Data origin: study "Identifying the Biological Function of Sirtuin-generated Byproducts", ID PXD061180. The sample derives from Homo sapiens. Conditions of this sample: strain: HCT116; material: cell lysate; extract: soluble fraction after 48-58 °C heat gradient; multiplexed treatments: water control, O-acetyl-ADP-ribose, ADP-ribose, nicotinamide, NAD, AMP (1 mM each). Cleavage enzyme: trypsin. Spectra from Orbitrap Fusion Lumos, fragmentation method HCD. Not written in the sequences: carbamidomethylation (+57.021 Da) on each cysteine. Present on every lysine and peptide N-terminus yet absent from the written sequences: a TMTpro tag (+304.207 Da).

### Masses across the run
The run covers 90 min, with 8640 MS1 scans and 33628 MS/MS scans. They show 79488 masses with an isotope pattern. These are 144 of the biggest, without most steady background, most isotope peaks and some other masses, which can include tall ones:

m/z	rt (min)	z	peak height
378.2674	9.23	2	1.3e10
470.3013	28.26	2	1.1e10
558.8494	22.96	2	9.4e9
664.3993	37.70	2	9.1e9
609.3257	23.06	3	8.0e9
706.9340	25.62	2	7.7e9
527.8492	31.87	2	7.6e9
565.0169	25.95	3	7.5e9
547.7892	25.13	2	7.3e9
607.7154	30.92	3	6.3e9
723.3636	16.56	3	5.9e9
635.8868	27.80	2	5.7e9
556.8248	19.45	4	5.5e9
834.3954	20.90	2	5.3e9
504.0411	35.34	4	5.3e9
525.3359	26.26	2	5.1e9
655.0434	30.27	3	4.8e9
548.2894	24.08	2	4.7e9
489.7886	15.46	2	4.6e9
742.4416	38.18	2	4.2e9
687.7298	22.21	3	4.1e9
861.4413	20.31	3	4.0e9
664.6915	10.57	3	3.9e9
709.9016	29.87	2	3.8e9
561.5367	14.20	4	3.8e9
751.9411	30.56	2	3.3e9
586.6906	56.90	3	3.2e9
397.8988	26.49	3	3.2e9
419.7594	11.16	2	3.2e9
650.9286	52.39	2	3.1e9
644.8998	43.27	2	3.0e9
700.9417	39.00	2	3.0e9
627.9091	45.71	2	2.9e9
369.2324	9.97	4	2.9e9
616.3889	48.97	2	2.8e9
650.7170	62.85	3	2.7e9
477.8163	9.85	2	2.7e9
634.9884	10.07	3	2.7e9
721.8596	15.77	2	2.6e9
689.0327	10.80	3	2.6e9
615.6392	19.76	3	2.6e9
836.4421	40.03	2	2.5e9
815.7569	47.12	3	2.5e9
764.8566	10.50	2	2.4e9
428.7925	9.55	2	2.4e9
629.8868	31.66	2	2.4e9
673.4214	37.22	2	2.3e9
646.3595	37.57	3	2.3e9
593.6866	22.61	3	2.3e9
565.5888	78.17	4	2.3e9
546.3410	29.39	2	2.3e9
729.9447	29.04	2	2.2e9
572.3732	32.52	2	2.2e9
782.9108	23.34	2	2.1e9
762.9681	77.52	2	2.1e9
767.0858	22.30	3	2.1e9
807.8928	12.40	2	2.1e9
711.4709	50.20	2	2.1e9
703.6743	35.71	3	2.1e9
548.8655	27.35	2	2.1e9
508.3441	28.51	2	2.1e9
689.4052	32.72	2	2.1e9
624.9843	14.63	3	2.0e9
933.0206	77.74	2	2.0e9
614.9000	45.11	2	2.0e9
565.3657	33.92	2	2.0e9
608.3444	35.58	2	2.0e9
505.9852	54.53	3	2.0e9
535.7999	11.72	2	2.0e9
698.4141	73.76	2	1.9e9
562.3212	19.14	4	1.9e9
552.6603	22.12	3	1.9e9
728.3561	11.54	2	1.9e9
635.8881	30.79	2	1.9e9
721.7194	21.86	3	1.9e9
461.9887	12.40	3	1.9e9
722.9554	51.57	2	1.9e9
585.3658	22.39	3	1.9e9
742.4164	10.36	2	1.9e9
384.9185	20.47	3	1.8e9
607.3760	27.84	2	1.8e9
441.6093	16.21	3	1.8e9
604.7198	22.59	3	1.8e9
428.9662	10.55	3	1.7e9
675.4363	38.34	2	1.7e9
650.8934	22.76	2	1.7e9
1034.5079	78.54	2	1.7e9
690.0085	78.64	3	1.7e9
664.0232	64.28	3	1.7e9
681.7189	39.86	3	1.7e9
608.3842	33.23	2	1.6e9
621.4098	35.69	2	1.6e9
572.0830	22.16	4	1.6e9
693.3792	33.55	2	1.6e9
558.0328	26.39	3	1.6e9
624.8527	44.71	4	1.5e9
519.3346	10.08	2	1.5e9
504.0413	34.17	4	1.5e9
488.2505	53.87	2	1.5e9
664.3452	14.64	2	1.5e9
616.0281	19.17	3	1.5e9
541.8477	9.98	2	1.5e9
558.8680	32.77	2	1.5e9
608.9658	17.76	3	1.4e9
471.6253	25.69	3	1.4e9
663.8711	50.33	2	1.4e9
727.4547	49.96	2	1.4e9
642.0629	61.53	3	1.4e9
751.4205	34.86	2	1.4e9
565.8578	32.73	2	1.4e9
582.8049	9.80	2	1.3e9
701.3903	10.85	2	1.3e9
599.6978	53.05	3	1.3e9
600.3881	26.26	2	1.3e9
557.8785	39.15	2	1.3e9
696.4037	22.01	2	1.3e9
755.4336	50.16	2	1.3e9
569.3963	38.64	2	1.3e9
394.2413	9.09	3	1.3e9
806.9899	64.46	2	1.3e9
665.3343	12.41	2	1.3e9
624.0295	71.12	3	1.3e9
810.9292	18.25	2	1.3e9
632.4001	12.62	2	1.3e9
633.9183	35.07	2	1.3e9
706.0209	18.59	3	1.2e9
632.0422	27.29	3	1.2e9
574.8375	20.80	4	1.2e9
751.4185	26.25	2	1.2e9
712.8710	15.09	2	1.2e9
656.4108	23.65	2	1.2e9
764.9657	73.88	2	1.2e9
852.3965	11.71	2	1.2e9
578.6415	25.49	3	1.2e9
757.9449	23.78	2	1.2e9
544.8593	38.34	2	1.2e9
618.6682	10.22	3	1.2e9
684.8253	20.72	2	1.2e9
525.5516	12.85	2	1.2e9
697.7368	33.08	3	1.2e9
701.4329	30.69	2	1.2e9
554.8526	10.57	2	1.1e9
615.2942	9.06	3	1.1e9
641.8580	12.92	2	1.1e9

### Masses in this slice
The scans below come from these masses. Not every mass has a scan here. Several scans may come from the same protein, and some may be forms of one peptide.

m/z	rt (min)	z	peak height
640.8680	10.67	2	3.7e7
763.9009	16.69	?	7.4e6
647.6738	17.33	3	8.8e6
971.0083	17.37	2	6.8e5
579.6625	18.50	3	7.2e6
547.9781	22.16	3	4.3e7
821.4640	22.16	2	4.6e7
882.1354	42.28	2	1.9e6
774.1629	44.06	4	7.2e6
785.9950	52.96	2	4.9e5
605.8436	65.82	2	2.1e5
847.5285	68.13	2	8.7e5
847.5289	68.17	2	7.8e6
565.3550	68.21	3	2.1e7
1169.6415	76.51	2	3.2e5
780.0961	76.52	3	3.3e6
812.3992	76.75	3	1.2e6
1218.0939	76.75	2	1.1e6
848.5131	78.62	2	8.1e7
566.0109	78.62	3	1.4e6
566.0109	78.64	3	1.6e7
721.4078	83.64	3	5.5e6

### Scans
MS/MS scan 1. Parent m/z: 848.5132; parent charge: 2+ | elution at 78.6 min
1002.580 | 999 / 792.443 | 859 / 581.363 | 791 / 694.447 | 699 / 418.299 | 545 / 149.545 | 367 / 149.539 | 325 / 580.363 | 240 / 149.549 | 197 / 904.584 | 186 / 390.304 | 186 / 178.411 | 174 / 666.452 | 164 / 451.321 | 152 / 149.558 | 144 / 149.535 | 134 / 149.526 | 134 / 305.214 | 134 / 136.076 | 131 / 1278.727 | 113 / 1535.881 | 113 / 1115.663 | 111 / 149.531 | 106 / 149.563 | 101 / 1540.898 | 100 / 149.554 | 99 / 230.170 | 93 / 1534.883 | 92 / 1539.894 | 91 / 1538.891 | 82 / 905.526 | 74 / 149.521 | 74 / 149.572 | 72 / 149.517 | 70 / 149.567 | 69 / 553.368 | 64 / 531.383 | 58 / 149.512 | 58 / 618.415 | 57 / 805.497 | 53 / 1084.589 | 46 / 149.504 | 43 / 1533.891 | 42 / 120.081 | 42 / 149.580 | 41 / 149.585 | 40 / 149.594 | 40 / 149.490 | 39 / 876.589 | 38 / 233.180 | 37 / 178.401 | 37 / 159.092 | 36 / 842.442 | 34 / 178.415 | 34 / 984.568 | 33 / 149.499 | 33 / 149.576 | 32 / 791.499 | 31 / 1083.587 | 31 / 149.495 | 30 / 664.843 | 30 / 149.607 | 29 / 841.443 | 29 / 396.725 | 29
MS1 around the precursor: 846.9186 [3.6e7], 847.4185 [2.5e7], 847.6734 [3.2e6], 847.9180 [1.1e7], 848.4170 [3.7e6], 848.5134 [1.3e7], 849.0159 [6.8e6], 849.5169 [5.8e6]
Match: IYIPLPDEK [99%]
Protein: Transitional endoplasmic reticulum ATPase (VCP, P55072)
Matched peaks: 451.321: y1, 580.363: y2, 792.443: y4, 396.725: y4^2, 905.526: y5, 1002.580: y6, 1115.663: y7, 1278.727: y8, 418.299: b1, 581.363: b2, 694.447: b3, 791.499: b4, 904.584: b5, 984.568: y6-H2O, 390.304: a1, 553.368: a2, 666.452: a3, 876.589: a5, 136.076: imm Y, 305.214: intact tag

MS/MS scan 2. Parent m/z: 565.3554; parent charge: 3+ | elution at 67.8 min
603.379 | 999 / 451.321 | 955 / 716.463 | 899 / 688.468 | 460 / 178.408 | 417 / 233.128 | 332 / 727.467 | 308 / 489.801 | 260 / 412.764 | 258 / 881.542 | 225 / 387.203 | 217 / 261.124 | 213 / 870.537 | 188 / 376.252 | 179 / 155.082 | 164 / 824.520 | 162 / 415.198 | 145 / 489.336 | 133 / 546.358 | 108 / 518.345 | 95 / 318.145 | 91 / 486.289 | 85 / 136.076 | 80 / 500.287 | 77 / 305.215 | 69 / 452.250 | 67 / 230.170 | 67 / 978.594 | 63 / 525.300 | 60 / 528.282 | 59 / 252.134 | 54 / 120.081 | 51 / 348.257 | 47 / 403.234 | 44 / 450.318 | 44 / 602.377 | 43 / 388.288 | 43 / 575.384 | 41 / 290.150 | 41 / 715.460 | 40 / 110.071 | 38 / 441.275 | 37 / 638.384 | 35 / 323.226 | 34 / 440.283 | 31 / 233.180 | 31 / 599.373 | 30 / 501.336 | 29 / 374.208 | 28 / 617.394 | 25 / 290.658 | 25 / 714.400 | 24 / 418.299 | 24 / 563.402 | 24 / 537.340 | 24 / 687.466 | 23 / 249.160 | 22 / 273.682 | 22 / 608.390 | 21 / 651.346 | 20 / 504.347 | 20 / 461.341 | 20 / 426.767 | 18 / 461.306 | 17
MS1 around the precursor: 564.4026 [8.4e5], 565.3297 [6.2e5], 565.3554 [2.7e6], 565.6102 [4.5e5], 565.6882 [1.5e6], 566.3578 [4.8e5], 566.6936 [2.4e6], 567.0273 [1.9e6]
Match: ALGGLPGPYIK [99%]
Protein: Inosine triphosphate pyrophosphatase (ITPA, Q9BY32)
Matched peaks: 451.321: y1, 727.467: y3, 824.520: y4, 412.764: y4^2, 881.542: y5, 441.275: y5^2, 978.594: y6, 489.801: y6^2, 376.252: b1, 489.336: b2, 546.358: b3, 603.379: b4, 716.463: b5, 870.537: b7, 348.257: a1, 461.341: a2, 575.384: a4, 688.468: a5, 155.082: internal-PG, 233.128: internal-PY-CO, 252.134: internal-PGP, 261.124: internal-PY, 318.145: internal-GPY, 374.208: internal-PYI, 415.198: internal-PGPY, 528.282: internal-PGPYI, 136.076: imm Y, 305.215: intact tag

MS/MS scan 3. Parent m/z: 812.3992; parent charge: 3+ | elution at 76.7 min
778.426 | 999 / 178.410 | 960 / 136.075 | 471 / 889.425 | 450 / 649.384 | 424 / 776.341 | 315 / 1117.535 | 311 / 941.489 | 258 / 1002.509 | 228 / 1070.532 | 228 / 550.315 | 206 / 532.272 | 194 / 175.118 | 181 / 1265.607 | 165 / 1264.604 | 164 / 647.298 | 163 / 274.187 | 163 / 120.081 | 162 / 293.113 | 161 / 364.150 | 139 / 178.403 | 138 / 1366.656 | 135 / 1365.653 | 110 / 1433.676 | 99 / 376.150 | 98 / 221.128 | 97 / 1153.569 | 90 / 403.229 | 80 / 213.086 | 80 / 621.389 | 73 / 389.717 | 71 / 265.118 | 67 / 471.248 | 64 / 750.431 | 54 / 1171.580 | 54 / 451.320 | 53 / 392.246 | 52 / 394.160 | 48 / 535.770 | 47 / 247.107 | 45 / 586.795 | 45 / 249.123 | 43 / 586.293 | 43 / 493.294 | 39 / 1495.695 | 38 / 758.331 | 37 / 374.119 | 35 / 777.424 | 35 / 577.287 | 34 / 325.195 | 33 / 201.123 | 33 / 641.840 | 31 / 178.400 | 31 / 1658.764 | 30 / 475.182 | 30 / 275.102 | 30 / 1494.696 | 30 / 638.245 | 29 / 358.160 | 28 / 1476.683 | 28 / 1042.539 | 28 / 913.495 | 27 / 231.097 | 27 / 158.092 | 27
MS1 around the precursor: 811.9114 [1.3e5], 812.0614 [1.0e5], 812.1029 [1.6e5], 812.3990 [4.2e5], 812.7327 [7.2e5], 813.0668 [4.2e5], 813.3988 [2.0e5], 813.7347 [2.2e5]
Match: STGVEYETFDILEDEEVR [99%]
Protein: Glutaredoxin-3 (GLRX3, O76003)
Matched peaks: 175.118: y1, 274.187: y2, 403.229: y3, 532.272: y4, 647.298: y5, 776.341: y6, 889.425: y7, 1002.509: y8, 1117.535: y9, 1264.604: y10, 1365.653: y11, 1494.696: y12, 392.246: b1, 493.294: b2, 550.315: b3, 649.384: b4, 778.426: b5, 941.489: b6, 1070.532: b7, 1171.580: b8, 1433.676: b10, 158.092: y1-NH3, 758.331: y6-H2O, 1476.683: y12-H2O, 1153.569: b8-H2O, 621.389: a4, 750.431: a5, 913.495: a6, 1042.539: a7, 213.086: internal-ET-H2O, 221.128: internal-TF-CO, 231.097: internal-ET, 249.123: internal-TF, 265.118: internal-EY-CO, 275.102: internal-EY-H2O, 293.113: internal-EY, 358.160: internal-LED, 364.150: internal-TFD, 374.119: internal-EDE, 376.150: internal-YET-H2O, 394.160: internal-YET, 471.248: internal-DILE, 120.081: imm F, 136.075: imm Y, 1265.607: y10 13C, 1366.656: y11 13C, 1495.695: y12 13C

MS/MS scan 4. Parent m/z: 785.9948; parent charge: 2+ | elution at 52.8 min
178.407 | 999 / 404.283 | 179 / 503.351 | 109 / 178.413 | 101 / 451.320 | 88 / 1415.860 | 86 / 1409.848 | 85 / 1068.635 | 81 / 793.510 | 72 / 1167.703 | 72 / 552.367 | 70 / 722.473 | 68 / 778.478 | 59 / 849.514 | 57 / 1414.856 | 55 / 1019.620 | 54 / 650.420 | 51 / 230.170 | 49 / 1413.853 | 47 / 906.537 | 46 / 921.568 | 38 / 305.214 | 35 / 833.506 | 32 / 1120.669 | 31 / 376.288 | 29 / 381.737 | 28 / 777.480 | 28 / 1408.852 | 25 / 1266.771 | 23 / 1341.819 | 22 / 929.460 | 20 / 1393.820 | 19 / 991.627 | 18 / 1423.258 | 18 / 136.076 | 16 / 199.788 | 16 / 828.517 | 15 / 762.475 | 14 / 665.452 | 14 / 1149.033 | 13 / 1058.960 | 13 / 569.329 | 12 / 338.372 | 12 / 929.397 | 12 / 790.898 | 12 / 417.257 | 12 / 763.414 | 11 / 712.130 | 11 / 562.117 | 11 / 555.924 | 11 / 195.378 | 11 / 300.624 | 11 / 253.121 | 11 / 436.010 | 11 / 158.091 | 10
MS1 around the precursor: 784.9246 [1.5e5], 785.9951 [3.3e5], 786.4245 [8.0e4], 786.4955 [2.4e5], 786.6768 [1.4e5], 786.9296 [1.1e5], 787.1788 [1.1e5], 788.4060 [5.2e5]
Match: VVFQAGLTK [99%]
Protein: Protein phosphatase Slingshot homolog 2 (SSH2, Q76I76)
Matched peaks: 451.320: y1, 552.367: y2, 665.452: y3, 722.473: y4, 793.510: y5, 921.568: y6, 1068.635: y7, 1167.703: y8, 404.283: b1, 503.351: b2, 650.420: b3, 778.478: b4, 849.514: b5, 906.537: b6, 1019.620: b7, 1120.669: b8, 376.288: a1, 991.627: a7, 777.480: precursor-NH3^2, 305.214: intact tag

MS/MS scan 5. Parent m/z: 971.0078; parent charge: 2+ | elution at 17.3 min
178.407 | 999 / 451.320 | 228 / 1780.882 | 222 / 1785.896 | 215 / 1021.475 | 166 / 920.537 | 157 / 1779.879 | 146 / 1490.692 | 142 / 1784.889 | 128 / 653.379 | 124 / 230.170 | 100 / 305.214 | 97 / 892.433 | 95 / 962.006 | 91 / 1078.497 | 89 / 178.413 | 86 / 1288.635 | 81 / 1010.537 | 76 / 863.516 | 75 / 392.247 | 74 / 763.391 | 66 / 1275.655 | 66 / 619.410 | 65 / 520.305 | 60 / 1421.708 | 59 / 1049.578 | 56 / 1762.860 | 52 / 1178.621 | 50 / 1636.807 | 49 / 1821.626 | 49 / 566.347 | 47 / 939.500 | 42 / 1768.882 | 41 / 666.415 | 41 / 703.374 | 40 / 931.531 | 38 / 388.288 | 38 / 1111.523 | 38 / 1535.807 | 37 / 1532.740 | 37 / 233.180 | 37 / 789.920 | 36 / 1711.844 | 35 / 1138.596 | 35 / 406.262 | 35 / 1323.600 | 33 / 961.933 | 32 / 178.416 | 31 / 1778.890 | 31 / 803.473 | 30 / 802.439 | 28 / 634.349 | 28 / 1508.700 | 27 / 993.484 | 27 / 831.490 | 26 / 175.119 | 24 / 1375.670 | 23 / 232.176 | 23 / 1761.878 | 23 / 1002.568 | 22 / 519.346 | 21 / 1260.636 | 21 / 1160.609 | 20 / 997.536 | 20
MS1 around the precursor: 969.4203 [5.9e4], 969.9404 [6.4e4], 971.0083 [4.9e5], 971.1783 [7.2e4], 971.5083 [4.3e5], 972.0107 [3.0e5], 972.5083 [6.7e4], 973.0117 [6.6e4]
Match: SQGGEEEGPLSDK [99%]
Protein: Repressor of RNA polymerase III transcription MAF1 homolog (MAF1, Q9H063)
Matched peaks: 451.320: y1, 566.347: y2, 653.379: y3, 863.516: y5, 920.537: y6, 1049.578: y7, 1178.621: y8, 1421.708: y11, 392.247: b1, 520.305: b2, 634.349: b4, 763.391: b5, 892.433: b6, 1021.475: b7, 1078.497: b8, 1288.635: b10, 1375.670: b11, 1490.692: b12, 1160.609: y8-H2O, 1532.740: y12-NH3, 993.484: a7, 1260.636: a10, 962.006: precursor-H2O^2, 305.214: intact tag

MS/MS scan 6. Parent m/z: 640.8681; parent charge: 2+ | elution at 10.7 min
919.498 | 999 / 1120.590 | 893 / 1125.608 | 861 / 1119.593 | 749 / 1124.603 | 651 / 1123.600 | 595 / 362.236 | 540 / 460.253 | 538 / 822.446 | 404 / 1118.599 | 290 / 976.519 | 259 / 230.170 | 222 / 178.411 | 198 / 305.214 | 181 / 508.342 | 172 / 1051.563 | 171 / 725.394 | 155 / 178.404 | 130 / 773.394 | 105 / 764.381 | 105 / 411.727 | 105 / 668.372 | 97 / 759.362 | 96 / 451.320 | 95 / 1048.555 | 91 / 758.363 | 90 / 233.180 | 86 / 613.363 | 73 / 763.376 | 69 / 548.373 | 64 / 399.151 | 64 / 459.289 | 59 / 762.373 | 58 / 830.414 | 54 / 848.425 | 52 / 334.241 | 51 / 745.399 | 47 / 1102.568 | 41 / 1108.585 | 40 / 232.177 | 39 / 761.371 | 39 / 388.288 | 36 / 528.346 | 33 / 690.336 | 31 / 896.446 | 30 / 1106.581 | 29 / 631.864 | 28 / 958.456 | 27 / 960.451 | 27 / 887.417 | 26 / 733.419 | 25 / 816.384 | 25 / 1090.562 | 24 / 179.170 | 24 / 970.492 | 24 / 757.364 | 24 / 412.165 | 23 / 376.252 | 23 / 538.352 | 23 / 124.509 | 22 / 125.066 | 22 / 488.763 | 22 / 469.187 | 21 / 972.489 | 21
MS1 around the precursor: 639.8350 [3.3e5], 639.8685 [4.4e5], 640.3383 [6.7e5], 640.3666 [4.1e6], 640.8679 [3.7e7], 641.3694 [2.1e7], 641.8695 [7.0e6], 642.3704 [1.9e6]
Match: GPPGCGK [99%]
Protein: Transitional endoplasmic reticulum ATPase (VCP, P55072) (or a close relative)
Matched peaks: 451.320: y1, 508.342: y2, 668.372: y3, 725.394: y4, 822.446: y5, 411.727: y5^2, 919.498: y6, 460.253: y6^2, 362.236: b1, 459.289: b2, 613.363: b4, 773.394: b5, 830.414: b6, 334.241: a1, 528.346: a3, 745.399: a5, 631.864: precursor-H2O^2, 412.165: internal-PPGC, 469.187: internal-PPGCG, 305.214: intact tag

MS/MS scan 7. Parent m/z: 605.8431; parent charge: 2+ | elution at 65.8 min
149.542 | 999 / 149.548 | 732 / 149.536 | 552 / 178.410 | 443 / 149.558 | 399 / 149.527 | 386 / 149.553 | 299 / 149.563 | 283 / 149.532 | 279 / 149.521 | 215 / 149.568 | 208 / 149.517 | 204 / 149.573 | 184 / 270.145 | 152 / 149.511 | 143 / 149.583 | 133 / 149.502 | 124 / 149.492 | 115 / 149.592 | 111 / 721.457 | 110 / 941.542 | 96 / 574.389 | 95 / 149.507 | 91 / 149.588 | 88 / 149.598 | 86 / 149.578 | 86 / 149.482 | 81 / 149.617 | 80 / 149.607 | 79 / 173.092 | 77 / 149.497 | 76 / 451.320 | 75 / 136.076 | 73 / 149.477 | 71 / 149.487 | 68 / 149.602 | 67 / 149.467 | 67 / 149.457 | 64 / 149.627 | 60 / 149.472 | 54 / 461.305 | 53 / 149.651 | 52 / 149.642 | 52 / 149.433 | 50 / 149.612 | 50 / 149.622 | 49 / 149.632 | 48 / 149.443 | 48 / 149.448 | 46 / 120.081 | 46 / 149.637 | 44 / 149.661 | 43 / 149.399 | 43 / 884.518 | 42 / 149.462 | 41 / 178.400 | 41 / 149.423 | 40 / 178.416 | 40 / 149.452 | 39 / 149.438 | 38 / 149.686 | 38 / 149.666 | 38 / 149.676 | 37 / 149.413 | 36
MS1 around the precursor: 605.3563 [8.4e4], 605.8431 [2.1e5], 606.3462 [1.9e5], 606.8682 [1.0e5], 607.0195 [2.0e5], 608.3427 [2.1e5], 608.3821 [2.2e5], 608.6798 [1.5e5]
Match: GVLFYGPPG [65%]
Protein: Transitional endoplasmic reticulum ATPase (VCP, P55072), if the peptide is right
Matched peaks: 173.092: y2, 270.145: y3, 461.305: b2, 574.389: b3, 721.457: b4, 884.518: b5, 941.542: b6, 120.081: imm F, 136.076: imm Y

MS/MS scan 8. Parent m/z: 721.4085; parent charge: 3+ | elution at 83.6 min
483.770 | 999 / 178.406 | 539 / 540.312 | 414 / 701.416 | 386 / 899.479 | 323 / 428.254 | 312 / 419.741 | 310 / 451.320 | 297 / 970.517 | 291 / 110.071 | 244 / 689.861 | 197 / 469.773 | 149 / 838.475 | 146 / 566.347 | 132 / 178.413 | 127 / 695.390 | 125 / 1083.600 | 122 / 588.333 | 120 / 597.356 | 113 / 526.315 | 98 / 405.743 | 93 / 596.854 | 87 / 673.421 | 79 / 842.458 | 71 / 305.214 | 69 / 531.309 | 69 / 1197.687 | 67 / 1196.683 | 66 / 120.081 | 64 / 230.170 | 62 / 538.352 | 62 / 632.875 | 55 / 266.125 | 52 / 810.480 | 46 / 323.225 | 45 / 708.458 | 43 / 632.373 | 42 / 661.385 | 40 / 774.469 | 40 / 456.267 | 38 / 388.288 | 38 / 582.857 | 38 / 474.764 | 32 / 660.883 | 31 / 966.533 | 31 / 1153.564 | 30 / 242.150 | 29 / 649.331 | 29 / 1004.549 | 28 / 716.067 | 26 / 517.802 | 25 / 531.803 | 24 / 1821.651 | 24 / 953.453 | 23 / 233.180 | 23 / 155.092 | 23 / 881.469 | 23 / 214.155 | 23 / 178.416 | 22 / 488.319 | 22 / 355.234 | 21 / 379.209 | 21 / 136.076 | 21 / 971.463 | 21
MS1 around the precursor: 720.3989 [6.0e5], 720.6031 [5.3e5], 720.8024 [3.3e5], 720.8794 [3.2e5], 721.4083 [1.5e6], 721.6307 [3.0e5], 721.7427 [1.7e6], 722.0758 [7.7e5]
Match: PEGLHQLLAGFEDK [99%]
Protein: Inosine triphosphate pyrophosphatase (ITPA, Q9BY32)
Matched peaks: 451.320: y1, 566.347: y2, 695.390: y3, 842.458: y4, 899.479: y5, 970.517: y6, 1083.600: y7, 1196.683: y8, 531.309: b2, 588.333: b3, 701.416: b4, 838.475: b5, 419.741: b5^2, 966.533: b6, 483.770: b6^2, 540.312: b7^2, 596.854: b8^2, 632.373: b9^2, 660.883: b10^2, 881.469: y5-H2O, 474.764: b6-H2O^2, 531.803: b7-NH3^2, 673.421: a4, 810.480: a5, 214.155: internal-QL-CO, 242.150: internal-QL, 266.125: internal-HQ, 355.234: internal-QLL, 379.209: internal-LHQ, 110.071: imm H, 120.081: imm F, 305.214: intact tag, 597.356: b8^2 13C, 632.875: b9^2 13C, 661.385: b10^2 13C, 1197.687: y8 13C

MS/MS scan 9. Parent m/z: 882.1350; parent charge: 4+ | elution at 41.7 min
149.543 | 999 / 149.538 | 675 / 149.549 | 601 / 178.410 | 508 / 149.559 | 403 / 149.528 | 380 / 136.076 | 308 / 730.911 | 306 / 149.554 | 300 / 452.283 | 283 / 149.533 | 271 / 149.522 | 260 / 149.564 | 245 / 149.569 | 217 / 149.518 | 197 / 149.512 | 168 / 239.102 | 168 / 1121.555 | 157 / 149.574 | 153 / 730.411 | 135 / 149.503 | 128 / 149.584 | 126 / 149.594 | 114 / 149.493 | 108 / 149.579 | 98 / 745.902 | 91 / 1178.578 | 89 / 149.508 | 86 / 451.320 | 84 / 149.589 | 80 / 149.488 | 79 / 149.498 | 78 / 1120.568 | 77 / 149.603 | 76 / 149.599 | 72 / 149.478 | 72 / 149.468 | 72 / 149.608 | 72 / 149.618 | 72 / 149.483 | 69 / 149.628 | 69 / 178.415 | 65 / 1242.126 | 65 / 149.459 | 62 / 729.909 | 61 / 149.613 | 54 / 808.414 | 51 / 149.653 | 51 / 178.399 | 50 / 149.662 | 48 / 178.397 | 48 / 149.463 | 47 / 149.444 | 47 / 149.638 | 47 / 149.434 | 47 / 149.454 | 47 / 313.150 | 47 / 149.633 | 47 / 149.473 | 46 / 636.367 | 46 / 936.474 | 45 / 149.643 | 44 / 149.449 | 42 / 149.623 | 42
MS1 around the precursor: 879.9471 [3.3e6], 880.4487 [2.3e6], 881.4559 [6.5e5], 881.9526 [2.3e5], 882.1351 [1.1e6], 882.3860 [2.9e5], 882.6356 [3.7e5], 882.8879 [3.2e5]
Match: FPSGN(deam)QGGAGPSQGSGGGTGGSVYTEDNDDDLYG [55%]
Protein: Transitional endoplasmic reticulum ATPase (VCP, P55072), if the peptide is right
Matched peaks: 239.102: y2, 452.283: b1, 636.367: b3, 808.414: b5, 936.474: b6, 1121.555: b9, 1178.578: b10, 136.076: imm Y

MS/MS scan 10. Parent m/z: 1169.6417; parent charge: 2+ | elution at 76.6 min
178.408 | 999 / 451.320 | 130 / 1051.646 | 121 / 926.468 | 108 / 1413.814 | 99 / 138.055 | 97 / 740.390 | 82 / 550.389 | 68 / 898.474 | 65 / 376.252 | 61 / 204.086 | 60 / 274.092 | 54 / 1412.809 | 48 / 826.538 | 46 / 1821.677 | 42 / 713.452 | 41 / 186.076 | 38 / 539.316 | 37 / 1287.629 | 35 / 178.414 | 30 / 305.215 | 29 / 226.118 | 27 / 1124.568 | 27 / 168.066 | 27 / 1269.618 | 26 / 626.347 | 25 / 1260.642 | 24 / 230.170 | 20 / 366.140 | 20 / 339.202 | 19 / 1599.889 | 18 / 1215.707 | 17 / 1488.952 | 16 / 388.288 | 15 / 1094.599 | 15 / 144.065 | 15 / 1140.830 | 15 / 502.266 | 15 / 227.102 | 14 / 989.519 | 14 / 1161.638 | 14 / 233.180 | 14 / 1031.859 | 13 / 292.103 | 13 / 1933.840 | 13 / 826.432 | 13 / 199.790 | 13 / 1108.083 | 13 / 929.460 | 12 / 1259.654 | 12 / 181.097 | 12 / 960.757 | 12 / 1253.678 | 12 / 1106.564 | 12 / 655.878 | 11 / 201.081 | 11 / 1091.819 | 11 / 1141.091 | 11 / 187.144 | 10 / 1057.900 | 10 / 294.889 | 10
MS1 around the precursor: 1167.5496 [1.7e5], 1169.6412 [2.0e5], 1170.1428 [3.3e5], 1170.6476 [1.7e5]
Match: AYSNWPTYPQLYVK [99%]
Protein: Glutaredoxin-3 (GLRX3, O76003)
Matched peaks: 451.320: y1, 550.389: y2, 713.452: y3, 826.538: y4, 1051.646: y6, 1412.809: y9, 376.252: b1, 539.316: b2, 626.347: b3, 740.390: b4, 926.468: b5, 1124.568: b7, 1287.629: b8, 1106.564: b7-H2O, 1269.618: b8-H2O, 898.474: a5, 339.202: internal-PQL, 502.266: internal-YPQL, 305.215: intact tag

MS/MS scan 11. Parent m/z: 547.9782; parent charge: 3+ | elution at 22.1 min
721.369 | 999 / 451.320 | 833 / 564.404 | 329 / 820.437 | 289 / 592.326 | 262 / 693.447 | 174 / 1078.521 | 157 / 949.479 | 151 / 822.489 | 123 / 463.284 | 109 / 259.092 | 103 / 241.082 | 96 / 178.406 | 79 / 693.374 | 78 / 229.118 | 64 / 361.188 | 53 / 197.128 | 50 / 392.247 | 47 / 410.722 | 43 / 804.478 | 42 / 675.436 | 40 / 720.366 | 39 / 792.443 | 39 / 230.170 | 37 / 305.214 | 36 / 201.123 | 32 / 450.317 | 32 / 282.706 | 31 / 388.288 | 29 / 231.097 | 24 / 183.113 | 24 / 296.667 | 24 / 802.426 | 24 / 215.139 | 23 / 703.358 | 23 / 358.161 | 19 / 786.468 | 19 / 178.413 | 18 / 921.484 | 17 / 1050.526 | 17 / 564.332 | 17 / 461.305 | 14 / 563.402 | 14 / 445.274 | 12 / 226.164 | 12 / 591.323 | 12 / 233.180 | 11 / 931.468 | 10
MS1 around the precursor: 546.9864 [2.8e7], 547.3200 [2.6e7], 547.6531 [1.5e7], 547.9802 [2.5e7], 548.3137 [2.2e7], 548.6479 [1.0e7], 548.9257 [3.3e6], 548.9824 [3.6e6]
Match: SAEEVEEIK [99%]
Protein: Peptidyl-prolyl cis-trans isomerase-like 4 (PPIL4, Q8WUA2)
Matched peaks: 451.320: y1, 226.164: y1^2, 564.404: y2, 282.706: y2^2, 693.447: y3, 822.489: y4, 392.247: b1, 463.284: b2, 592.326: b3, 721.369: b4, 820.437: b5, 949.479: b6, 1078.521: b7, 675.436: y3-H2O, 804.478: y4-H2O, 445.274: b2-H2O, 703.358: b4-H2O, 802.426: b5-H2O, 931.468: b6-H2O, 564.332: a3, 693.374: a4, 792.443: a5, 921.484: a6, 1050.526: a7, 201.123: internal-EV-CO, 229.118: internal-EV, 231.097: internal-EE-CO, 241.082: internal-EE-H2O, 259.092: internal-EE, 358.161: internal-EEV, 305.214: intact tag

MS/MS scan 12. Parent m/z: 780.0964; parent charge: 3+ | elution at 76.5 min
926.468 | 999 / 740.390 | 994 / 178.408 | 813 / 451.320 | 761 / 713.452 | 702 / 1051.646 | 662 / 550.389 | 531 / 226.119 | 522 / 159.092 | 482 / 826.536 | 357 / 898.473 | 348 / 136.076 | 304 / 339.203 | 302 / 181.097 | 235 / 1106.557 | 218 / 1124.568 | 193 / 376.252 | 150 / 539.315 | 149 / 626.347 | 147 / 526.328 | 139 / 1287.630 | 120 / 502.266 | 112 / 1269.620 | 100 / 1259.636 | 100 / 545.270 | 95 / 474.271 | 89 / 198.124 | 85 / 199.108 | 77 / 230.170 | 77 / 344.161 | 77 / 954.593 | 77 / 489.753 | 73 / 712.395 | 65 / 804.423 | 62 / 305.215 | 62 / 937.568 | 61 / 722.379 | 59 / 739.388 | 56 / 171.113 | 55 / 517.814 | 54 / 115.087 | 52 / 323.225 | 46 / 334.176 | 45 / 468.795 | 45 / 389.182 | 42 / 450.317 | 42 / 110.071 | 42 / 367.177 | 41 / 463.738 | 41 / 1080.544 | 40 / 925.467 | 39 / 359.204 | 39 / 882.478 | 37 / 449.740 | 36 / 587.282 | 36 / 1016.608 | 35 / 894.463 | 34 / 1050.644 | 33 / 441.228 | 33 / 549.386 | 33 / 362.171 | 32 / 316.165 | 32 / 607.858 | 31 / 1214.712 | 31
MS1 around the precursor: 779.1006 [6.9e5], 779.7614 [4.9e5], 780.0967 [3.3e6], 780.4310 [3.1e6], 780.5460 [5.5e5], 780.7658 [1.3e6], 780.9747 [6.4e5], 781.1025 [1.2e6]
The same neutral mass as scan 10, at another charge and at about the same time. Shared peaks include that scan's b5, b7, b8, y1, y2, y3, y4 and y6.
Match: AYSNWPTYPQLYVK [99%]
Protein: Glutaredoxin-3 (GLRX3, O76003)
Matched peaks: 451.320: y1, 550.389: y2, 713.452: y3, 826.536: y4, 954.593: y5, 1051.646: y6, 526.328: y6^2, 1214.712: y7, 607.858: y7^2, 376.252: b1, 539.315: b2, 626.347: b3, 740.390: b4, 926.468: b5, 1124.568: b7, 1287.630: b8, 937.568: y5-NH3, 517.814: y6-NH3^2, 722.379: b4-H2O, 1106.557: b7-H2O, 1269.620: b8-H2O, 712.395: a4, 898.473: a5, 1259.636: a8, 171.113: internal-PT-CO, 181.097: internal-PT-H2O, 198.124: internal-PQ-CO, 199.108: internal-PT, 226.119: internal-PQ, 339.203: internal-PQL, 344.161: internal-PTY-H2O, 362.171: internal-PTY, 389.182: internal-YPQ, 502.266: internal-YPQL, 587.282: internal-PTYPQ, 136.076: imm Y, 159.092: imm W, 305.215: intact tag

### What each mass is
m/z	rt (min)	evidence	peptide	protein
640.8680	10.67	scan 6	GPPGCGK	VCP (or a close relative)
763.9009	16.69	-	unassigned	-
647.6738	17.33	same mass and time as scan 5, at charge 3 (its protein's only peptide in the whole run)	SQGGEEEGPLSDK	MAF1 (rests on one peptide)
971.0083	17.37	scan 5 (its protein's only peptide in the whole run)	SQGGEEEGPLSDK	MAF1 (rests on one peptide)
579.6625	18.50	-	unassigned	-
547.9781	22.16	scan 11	SAEEVEEIK	PPIL4
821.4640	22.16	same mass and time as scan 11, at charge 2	SAEEVEEIK	PPIL4
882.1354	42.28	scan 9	FPSGN(deam)QGGAGPSQGSGGGTGGSVYTEDNDDDLYG (uncertain)	VCP, if the peptide is right
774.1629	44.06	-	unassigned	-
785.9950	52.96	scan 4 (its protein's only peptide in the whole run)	VVFQAGLTK	SSH2 (rests on one peptide)
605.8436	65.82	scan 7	GVLFYGPPG (uncertain)	VCP, if the peptide is right
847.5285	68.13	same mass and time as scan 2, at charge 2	ALGGLPGPYIK	ITPA
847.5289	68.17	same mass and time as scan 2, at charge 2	ALGGLPGPYIK	ITPA
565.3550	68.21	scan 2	ALGGLPGPYIK	ITPA
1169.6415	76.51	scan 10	AYSNWPTYPQLYVK	GLRX3
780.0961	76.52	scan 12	AYSNWPTYPQLYVK	GLRX3
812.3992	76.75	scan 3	STGVEYETFDILEDEEVR	GLRX3
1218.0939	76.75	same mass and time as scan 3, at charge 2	STGVEYETFDILEDEEVR	GLRX3
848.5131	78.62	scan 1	IYIPLPDEK	VCP
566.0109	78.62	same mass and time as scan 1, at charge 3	IYIPLPDEK	VCP
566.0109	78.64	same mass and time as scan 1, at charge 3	IYIPLPDEK	VCP
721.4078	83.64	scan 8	PEGLHQLLAGFEDK	ITPA

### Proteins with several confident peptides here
- Scans 1 and 6: 2 peptides of Transitional endoplasmic reticulum ATPase (VCP, P55072). These scans cover residues 518-524 and 643-651 of its 806 residues. 1 of the peptides could also come from a close relative. Scans 7 and 9 may belong here too.
- Scans 2 and 8: 2 peptides of Inosine triphosphate pyrophosphatase (ITPA, Q9BY32). These scans cover residues 79-89 and 97-110 of its 194 residues.
- Scans 3, 10 and 12: 2 peptides of Glutaredoxin-3 (GLRX3, O76003). These scans cover residues 273-290 and 295-308 of its 335 residues.